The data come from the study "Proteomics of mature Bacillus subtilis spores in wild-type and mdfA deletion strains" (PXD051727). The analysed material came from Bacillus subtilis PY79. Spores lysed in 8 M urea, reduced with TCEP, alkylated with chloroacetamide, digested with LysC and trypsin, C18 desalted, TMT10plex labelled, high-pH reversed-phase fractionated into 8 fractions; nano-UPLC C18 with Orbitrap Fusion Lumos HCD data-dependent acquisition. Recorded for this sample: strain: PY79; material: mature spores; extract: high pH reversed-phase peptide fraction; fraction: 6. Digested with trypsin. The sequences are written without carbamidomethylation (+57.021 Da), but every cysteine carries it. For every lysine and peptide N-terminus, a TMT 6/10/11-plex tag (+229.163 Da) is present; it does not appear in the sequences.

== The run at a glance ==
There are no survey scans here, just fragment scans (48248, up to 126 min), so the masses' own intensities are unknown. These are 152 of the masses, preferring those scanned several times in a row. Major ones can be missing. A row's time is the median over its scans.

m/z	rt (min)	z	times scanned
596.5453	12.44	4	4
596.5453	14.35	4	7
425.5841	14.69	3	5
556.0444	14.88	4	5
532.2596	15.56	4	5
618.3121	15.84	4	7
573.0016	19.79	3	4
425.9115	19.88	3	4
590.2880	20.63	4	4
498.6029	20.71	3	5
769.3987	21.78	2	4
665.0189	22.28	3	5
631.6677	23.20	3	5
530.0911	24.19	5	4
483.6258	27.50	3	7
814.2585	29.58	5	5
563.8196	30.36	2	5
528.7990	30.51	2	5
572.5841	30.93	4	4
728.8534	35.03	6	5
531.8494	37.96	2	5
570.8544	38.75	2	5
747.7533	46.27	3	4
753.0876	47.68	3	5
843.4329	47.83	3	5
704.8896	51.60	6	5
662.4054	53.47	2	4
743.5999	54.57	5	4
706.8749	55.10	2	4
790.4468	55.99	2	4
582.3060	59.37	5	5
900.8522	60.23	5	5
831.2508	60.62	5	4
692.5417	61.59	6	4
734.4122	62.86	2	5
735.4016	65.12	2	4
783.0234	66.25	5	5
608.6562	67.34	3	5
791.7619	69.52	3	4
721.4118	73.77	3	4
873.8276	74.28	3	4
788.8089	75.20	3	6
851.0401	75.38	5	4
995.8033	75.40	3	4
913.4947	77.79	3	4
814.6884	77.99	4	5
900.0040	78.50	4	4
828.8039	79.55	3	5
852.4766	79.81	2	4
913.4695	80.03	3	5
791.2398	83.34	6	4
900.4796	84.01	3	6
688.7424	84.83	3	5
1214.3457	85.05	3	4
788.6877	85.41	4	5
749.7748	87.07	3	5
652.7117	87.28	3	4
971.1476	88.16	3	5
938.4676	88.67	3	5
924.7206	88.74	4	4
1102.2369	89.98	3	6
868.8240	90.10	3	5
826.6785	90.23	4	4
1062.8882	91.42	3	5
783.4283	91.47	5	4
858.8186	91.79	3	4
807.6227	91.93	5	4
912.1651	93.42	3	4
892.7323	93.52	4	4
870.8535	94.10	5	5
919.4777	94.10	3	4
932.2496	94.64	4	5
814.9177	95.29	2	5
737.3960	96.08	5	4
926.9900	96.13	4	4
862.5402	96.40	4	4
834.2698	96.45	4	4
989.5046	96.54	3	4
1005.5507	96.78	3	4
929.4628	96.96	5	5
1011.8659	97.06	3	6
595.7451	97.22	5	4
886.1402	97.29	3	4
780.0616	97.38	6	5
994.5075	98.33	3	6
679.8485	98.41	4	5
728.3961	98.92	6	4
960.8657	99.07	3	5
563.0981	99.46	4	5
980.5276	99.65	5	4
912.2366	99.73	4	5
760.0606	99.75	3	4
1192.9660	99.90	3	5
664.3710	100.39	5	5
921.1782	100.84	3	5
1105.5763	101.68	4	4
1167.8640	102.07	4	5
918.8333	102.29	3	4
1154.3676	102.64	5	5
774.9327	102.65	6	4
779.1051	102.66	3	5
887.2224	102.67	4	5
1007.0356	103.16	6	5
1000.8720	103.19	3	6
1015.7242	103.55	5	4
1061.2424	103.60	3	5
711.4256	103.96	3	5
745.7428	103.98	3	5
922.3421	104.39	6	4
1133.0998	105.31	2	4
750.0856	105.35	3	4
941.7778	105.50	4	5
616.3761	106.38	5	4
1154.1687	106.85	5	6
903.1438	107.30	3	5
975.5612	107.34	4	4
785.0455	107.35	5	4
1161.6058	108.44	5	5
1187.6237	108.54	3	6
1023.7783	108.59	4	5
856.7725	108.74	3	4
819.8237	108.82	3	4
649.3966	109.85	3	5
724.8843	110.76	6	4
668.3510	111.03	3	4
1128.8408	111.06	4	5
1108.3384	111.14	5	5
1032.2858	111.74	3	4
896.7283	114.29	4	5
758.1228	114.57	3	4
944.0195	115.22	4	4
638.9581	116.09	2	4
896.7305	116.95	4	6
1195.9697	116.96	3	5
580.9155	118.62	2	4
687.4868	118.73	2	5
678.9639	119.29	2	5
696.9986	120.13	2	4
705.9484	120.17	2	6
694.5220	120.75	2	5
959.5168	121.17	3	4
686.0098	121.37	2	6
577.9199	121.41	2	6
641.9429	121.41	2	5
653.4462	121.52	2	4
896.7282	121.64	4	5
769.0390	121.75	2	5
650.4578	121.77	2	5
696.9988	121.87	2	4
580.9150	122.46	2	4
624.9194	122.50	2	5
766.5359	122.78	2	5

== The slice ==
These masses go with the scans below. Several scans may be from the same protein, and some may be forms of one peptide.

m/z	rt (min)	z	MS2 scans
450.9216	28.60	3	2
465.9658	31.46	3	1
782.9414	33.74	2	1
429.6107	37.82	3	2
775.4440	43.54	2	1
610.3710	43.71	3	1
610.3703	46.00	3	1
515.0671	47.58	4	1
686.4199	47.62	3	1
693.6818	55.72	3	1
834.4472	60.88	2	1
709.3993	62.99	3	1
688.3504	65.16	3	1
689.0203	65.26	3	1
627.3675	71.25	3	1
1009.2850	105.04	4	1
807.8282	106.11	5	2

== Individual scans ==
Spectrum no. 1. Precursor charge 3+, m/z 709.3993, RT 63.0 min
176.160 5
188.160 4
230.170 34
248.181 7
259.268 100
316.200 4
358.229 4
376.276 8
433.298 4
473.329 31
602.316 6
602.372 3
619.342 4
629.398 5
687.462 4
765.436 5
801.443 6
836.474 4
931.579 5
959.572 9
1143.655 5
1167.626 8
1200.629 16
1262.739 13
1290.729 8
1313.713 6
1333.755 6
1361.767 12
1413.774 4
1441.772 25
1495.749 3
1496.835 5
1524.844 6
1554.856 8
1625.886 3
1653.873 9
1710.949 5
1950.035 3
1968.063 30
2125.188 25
First choice: WGEKPSFAYEPK (near certain, 99%)
Explained peaks: 230.17 whole tag, 376.28 y1, 473.33 y2, 602.32 b3, 602.37 y3, 765.44 y4, 836.47 y5, 931.58 a4, 959.57 b4, 1143.66 b6, 1167.63 y8, 1262.74 a7, 1290.73 b7, 1361.77 b8, 1625.89 a10, 1653.87 b10, 1710.95 y11

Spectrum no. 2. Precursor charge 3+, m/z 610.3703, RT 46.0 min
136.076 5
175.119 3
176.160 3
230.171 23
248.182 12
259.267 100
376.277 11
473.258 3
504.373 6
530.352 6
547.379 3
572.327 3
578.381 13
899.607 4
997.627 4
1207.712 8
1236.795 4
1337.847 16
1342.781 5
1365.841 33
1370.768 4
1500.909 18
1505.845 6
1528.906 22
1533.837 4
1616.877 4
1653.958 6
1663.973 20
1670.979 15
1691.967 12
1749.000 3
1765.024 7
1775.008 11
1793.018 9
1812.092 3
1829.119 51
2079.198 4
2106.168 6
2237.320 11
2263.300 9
First choice: NEVSQQVAVLKR (very likely, 90%)
Explained peaks: 175.12 y1, 230.17 whole tag, 473.26 b2, 572.33 b3

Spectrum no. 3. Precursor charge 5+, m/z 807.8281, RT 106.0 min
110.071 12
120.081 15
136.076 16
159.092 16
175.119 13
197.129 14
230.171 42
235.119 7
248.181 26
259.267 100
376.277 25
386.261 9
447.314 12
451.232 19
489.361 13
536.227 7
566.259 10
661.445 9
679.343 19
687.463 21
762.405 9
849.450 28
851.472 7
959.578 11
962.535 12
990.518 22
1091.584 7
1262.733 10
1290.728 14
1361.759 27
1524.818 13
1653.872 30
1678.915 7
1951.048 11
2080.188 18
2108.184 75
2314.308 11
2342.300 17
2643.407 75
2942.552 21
First choice: WGEKPSFAYEPKPHWDIADELGILDFER with an M+2 precursor (near certain, 99%)
Explained peaks: 110.07 imm(H), 120.08 imm(F), 136.08 imm(Y), 159.09 imm(W), 175.12 y1, 230.17 whole tag, 235.12 int. PH, 451.23 y3, 536.23 int. PHWD, 566.26 y4, 679.34 y5, 849.45 y7, 959.58 b4, 962.54 y8, 1091.58 y9, 1262.73 a7, 1290.73 b7, 1361.76 b8, 1524.82 b9, 1653.87 b10, 2080.19 a12, 2108.18 b12, 2314.31 a14, 2342.30 b14, 2643.41 b16, 2942.55 b19

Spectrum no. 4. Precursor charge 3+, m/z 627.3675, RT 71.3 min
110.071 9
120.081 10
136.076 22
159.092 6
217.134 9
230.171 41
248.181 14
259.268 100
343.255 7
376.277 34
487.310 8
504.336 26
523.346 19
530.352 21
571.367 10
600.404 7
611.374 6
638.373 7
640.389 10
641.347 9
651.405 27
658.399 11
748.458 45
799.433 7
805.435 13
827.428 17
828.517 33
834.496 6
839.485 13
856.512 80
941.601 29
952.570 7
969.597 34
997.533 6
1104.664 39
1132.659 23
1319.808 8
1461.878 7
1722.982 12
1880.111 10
First choice: LREVELYPFQK (very likely, 90%)
Explained peaks: 120.08 imm(F), 136.08 imm(Y), 230.17 whole tag, 343.26 b1, 376.28 y1, 487.31 y2-NH3, 504.34 y2, 600.40 a3, 611.37 b3-NH3, 651.41 y3, 748.46 y4, 828.52 a5, 839.49 b5-NH3, 856.51 b5, 941.60 a6, 952.57 b6-NH3, 969.60 b6, 1104.66 a7, 1132.66 b7, 1880.11 p

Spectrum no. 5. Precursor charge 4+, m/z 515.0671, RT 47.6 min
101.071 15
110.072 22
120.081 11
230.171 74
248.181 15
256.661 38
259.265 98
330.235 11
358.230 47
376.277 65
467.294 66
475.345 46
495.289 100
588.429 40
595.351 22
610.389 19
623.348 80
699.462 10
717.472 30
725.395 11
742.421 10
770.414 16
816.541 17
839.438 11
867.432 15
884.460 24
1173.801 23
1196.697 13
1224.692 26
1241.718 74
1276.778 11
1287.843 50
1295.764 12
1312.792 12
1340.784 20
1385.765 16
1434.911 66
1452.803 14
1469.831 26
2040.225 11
First choice: QHQFNKVELVK (near certain, 99%)
Explained peaks: 101.07 imm(Q), 110.07 imm(H), 120.08 imm(F), 230.17 whole tag, 330.24 a1, 358.23 b1, 376.28 y1, 467.29 a2, 475.35 y2, 495.29 b2, 588.43 y3, 595.35 a3, 623.35 b3, 699.46 y4-H2O, 717.47 y4, 742.42 a4, 770.41 b4, 816.54 y5, 867.43 b5-NH3, 884.46 b5, 1173.80 y6, 1224.69 b6-NH3, 1241.72 b6, 1287.84 y7, 1312.79 a7, 1340.78 b7, 1434.91 y8, 1452.80 b8-NH3, 1469.83 b8

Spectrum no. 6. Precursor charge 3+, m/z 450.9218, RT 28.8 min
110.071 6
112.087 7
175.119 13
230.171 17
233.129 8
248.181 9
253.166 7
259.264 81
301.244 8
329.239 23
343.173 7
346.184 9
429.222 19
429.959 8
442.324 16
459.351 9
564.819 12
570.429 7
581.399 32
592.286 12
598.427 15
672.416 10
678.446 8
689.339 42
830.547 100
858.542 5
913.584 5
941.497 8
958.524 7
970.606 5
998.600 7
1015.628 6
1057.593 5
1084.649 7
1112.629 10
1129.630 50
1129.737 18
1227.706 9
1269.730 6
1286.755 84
First choice: VLRPYM(+15.99)GNR (near certain, 99%)
Explained peaks: 112.09 imm(R-NH3), 175.12 y1, 230.17 whole tag, 301.24 a1, 329.24 b1, 346.18 y3, 429.22 y4-CH4SO, 442.32 b2, 570.43 a3, 581.40 b3-NH3, 592.29 y5-CH4SO, 598.43 b3, 678.45 b4-NH3, 689.34 y6-CH4SO, 830.55 a5, 858.54 b5, 958.52 y8-CH4SO, 998.60 b7-CH4SO

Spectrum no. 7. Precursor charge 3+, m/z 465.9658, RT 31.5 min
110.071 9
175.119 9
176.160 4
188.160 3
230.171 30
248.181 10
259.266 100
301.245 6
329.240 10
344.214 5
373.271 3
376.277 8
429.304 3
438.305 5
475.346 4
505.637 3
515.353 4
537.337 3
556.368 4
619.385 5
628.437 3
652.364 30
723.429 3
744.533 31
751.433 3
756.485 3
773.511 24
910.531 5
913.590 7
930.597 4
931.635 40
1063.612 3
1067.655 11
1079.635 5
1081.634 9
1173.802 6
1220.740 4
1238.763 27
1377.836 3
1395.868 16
First choice: VHADVLKR (near certain, 99%)
Explained peaks: 110.07 imm(H), 175.12 y1, 230.17 whole tag, 301.25 a1, 329.24 b1, 438.31 a2, 515.35 y2-NH3, 537.34 b3, 628.44 y3-NH3, 652.36 b4, 744.53 y4, 751.43 b5, 930.60 y6, 1067.66 y7

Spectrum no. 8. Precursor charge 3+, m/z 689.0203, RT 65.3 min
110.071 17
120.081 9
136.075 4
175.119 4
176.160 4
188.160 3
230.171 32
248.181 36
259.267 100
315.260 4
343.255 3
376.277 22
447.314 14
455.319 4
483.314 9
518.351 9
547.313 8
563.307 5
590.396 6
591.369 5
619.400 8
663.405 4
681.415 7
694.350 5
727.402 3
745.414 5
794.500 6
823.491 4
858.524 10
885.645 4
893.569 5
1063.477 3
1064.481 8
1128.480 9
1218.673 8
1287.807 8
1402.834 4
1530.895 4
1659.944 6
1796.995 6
First choice: VM(+15.99)SMCTGDLGFTAAK with an M+2 precursor (toss-up, 50%) or VMSM(+15.99)CTGDLGFTAAK with an M+2 precursor (toss-up, 50%)
Explained peaks (top candidate): 120.08 imm(F), 230.17 whole tag, 376.28 y1, 447.31 y2, 518.35 y3, 563.31 b3, 619.40 y4, 694.35 b4, 823.49 y6, 1063.48 b8-CH4SO, 1064.48 b8-CH4SO 13C

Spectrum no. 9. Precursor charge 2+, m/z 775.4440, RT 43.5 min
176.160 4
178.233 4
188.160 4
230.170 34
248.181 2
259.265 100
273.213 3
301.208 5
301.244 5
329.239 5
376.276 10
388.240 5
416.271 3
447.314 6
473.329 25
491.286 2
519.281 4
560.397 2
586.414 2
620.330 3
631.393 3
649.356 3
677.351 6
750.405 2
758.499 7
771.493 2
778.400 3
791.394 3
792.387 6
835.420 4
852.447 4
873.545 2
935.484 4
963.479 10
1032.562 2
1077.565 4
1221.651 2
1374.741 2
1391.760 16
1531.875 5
First choice: ASMTGTGQLPK with an M+1 precursor (near certain, 99%)
Explained peaks: 230.17 whole tag, 273.21 a1, 301.21 b1, 376.28 y1, 388.24 b2, 473.33 y2, 491.29 a3, 519.28 b3, 586.41 y3, 620.33 b4, 649.36 a5, 677.35 b5, 750.41 a6, 771.49 y5, 778.40 b6, 835.42 b7, 935.48 a8, 963.48 b8

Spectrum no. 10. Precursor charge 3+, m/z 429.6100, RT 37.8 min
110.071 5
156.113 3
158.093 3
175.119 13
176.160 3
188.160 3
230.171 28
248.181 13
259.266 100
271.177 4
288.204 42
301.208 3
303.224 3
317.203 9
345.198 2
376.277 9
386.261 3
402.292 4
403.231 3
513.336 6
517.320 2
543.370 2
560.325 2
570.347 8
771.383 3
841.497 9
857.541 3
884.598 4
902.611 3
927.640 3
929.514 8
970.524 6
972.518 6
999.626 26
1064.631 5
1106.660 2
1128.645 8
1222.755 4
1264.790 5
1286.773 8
First choice: SIPKDLR (very likely, 90%)
Explained peaks: 158.09 y1-NH3, 175.12 y1, 230.17 whole tag, 271.18 y2-NH3, 288.20 y2, 317.20 b1, 402.29 a2, 403.23 y3, 570.35 int. PKD, 857.54 y5, 884.60 b4, 999.63 b5

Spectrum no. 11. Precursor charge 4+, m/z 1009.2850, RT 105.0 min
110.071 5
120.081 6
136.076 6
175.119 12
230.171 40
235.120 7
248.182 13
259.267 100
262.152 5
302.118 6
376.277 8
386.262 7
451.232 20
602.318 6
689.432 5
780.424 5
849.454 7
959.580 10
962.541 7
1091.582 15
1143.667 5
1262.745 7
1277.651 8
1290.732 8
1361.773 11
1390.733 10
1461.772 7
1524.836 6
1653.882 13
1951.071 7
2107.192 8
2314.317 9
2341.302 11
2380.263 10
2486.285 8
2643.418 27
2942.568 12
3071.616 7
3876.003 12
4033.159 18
First choice: WGEKPSFAYEPKPHWDIADELGILDFER with an M+1 precursor (near certain, 99%)
Explained peaks: 110.07 imm(H), 120.08 imm(F), 136.08 imm(Y), 175.12 y1, 230.17 whole tag, 235.12 int. PH, 302.12 int. WD, 451.23 y3, 602.32 b3, 689.43 int. PKPH, 849.45 y7, 959.58 b4, 962.54 y8, 1091.58 y9, 1143.67 b6, 1262.75 a7, 1277.65 y11, 1290.73 b7, 1361.77 b8, 1390.73 y12, 1524.84 b9, 1653.88 b10, 2380.26 y18, 2643.42 b16, 2942.57 b19, 3071.62 b20, 4033.16 p

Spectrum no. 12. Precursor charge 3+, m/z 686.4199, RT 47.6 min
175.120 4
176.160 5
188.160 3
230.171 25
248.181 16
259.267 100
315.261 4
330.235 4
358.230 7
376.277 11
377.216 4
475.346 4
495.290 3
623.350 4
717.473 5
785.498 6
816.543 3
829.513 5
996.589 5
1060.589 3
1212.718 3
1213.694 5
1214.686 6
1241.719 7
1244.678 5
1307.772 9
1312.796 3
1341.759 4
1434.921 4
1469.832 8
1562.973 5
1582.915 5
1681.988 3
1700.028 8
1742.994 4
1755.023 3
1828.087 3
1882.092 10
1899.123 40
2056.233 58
Same neutral mass as scan 5, in a different charge state and at about the same time. Shared peaks include scan 5's b3, b6, b8, y1, y2, y4, y5 and y8.
First choice: QHQFNKVELVK (near certain, 99%)
Explained peaks: 230.17 whole tag, 330.24 a1, 358.23 b1, 376.28 y1, 475.35 y2, 495.29 b2, 623.35 b3, 717.47 y4, 816.54 y5, 1241.72 b6, 1434.92 y8, 1469.83 b8, 1562.97 y9, 1582.92 b9, 1681.99 b10, 1700.03 y10

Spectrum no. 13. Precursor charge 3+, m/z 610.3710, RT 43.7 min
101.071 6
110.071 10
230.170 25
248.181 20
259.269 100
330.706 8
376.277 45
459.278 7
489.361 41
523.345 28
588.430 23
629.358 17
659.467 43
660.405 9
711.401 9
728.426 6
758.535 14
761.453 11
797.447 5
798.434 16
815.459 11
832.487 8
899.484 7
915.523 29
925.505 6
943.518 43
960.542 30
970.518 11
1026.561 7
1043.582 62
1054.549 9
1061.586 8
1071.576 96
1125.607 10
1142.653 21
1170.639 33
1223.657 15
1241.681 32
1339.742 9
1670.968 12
First choice: RNEVSQQVAVLK (near certain, 99%)
Explained peaks: 101.07 imm(Q), 230.17 whole tag, 376.28 y1, 489.36 y2, 588.43 y3, 629.36 b3, 659.47 y4, 711.40 b4-NH3, 728.43 b4, 758.54 y5, 797.45 b5-H2O, 798.43 b5-NH3, 815.46 b5, 915.52 a6, 925.51 b6-H2O, 943.52 b6, 1043.58 a7, 1054.55 b7-NH3, 1071.58 b7, 1142.65 a8, 1170.64 b8, 1241.68 b9

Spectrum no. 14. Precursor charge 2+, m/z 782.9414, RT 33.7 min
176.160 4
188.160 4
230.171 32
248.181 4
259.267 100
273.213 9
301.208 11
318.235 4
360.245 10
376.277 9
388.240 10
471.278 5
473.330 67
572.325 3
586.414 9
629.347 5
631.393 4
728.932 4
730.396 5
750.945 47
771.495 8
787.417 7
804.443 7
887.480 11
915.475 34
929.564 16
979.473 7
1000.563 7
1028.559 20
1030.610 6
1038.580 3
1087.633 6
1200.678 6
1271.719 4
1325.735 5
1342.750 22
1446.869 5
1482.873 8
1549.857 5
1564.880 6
First choice: ASM(+15.99)TGTGQLPK (near certain, 99%)
Explained peaks: 230.17 whole tag, 273.21 a1, 301.21 b1, 360.25 a2, 376.28 y1, 388.24 b2, 471.28 b3-CH4SO, 473.33 y2, 572.33 b4-CH4SO, 586.41 y3, 629.35 b5-CH4SO, 730.40 b6-CH4SO, 750.95 p-CH4SO++, 771.50 y5, 787.42 b7-CH4SO, 915.48 b8-CH4SO, 929.56 y7, 979.47 b8, 1028.56 b9-CH4SO, 1030.61 y8, 1200.68 y10-CH4SO, 1564.88 p

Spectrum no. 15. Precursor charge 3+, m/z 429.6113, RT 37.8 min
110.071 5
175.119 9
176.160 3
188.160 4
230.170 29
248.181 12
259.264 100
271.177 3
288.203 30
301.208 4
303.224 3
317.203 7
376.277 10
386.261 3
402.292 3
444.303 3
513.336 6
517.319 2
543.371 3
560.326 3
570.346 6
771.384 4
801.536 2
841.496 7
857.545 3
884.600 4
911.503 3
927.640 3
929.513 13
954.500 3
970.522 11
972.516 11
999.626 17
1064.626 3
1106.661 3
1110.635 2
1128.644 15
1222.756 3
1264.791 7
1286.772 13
The same precursor as scan 10 and at about the same time. Shared peaks include that scan's b1, b4, b5, y1, y2 and y5.
First choice: SIPKDLR (very likely, 85%)
Explained peaks: 175.12 y1, 230.17 whole tag, 271.18 y2-NH3, 288.20 y2, 317.20 b1, 402.29 a2, 857.55 y5, 884.60 b4, 999.63 b5

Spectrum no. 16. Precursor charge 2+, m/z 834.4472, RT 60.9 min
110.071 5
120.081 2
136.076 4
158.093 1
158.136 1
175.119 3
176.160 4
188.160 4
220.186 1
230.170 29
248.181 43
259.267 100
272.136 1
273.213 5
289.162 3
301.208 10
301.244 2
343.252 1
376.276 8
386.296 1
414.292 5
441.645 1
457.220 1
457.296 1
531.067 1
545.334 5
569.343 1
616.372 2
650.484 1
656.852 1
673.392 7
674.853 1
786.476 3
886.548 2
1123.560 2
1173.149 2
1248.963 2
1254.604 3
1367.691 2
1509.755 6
First choice: AIMAGIVYSNENR with an M+1 precursor (near certain, 99%)
Explained peaks: 136.08 imm(Y), 158.09 y1-NH3, 175.12 y1, 230.17 whole tag, 272.14 y2-NH3, 273.21 a1, 289.16 y2, 301.21 b1, 386.30 a2, 414.29 b2, 545.33 b3, 616.37 b4, 673.39 b5, 786.48 b6

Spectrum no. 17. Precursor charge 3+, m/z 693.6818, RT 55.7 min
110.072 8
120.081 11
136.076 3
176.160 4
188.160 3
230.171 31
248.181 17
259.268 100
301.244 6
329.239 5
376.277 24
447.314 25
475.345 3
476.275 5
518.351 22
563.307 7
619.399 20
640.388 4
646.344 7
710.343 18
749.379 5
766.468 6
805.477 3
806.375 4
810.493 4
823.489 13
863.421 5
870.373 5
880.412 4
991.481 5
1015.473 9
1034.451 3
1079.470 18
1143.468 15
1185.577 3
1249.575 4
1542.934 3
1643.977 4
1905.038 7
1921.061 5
First choice: VM(+15.99)SM(+15.99)CTGDLGFTAAK (near certain, 99%)
Explained peaks: 120.08 imm(F), 230.17 whole tag, 301.24 a1, 329.24 b1, 376.28 y1, 447.31 y2, 476.28 b2, 518.35 y3, 563.31 b3, 619.40 y4, 646.34 b4-CH4SO, 710.34 b4, 766.47 y5, 805.48 y6-H2O, 806.38 b5-CH4SO, 823.49 y6, 870.37 b5, 1079.47 b8-CH4SO, 1143.47 b8, 1249.58 b10-CH4SO

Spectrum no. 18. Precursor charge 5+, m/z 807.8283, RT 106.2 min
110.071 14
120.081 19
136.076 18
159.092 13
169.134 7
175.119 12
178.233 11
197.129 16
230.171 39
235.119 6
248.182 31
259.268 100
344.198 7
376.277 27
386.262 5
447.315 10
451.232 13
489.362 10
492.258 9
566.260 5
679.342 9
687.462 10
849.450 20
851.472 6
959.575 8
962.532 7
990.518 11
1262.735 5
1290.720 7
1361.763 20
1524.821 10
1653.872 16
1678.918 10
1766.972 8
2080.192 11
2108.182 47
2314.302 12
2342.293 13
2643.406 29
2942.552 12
First choice: WGEKPSFAYEPKPHWDIADELGILDFER with an M+2 precursor (near certain, 99%)
Explained peaks: 110.07 imm(H), 120.08 imm(F), 136.08 imm(Y), 159.09 imm(W), 175.12 y1, 230.17 whole tag, 235.12 int. PH, 451.23 y3, 566.26 y4, 679.34 y5, 849.45 y7, 959.58 b4, 962.53 y8, 1262.74 a7, 1290.72 b7, 1361.76 b8, 1524.82 b9, 1653.87 b10, 2080.19 a12, 2108.18 b12, 2314.30 a14, 2342.29 b14, 2643.41 b16, 2942.55 b19

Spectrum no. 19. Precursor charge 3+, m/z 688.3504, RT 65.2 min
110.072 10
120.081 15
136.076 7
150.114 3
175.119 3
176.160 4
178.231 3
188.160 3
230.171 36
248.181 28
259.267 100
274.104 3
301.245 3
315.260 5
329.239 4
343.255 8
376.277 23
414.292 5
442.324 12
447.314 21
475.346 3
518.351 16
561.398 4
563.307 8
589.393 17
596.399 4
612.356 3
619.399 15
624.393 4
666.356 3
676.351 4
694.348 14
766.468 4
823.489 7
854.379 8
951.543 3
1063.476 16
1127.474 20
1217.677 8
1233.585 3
Relative to scan 17, the neutral mass is about 15.99 Da lighter. Shared peaks include scan 17's b1, b3, y1, y2, y3, y4, y5 and y6. Moved by the same mass: that scan's b4 to 694.35, b5 to 854.38, b8 to 1127.47.
First choice: VM(+15.99)SMCTGDLGFTAAK (near certain, 98%)
Explained peaks: 120.08 imm(F), 230.17 whole tag, 274.10 int. TGD, 301.25 a1, 329.24 b1, 376.28 y1, 447.31 y2, 518.35 y3, 563.31 b3, 619.40 y4, 666.36 a4, 676.35 y11-H2O++, 694.35 b4, 766.47 y5, 823.49 y6, 854.38 b5, 1063.48 b8-CH4SO, 1127.47 b8, 1233.59 b10-CH4SO

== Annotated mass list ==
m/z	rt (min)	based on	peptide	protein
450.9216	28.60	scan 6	VLRPYM(+15.99)GNR	serS
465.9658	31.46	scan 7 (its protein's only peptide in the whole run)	VHADVLKR	yqxC (rests on one peptide)
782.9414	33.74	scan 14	ASM(+15.99)TGTGQLPK	serS
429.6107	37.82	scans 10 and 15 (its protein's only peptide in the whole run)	SIPKDLR	gcvH (rests on one peptide)
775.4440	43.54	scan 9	ASMTGTGQLPK with an M+1 precursor	serS
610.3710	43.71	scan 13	RNEVSQQVAVLK	serS
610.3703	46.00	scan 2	NEVSQQVAVLKR	serS
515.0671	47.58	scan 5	QHQFNKVELVK	serS
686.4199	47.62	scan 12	QHQFNKVELVK	serS
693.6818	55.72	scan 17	VM(+15.99)SM(+15.99)CTGDLGFTAAK	serS
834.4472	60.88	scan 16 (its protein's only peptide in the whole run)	AIMAGIVYSNENR with an M+1 precursor	yqxC (rests on one peptide)
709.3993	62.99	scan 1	WGEKPSFAYEPK	serS
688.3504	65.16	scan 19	VM(+15.99)SMCTGDLGFTAAK	serS
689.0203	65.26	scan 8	VM(+15.99)SMCTGDLGFTAAK with an M+2 precursor (site uncertain)	serS
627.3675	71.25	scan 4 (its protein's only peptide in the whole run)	LREVELYPFQK	nagZ (rests on one peptide)
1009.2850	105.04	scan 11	WGEKPSFAYEPKPHWDIADELGILDFER with an M+1 precursor	serS
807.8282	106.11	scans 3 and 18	WGEKPSFAYEPKPHWDIADELGILDFER with an M+2 precursor	serS

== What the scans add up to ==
- Scans 1, 2, 3, 5, 6, 8, 9, 11, 12, 13, 14, 17, 18 and 19: 8 peptides of Serine--tRNA ligase (serS, P37464). These scans cover residues 52-64, 127-154, 203-213, 278-288, 319-333 and 412-420 of its 425 residues.
- Scans 7 and 16: 2 peptides of Putative rRNA methyltransferase YqxC (yqxC, P19672). These scans cover residues 27-39 and 204-211 of its 281 residues.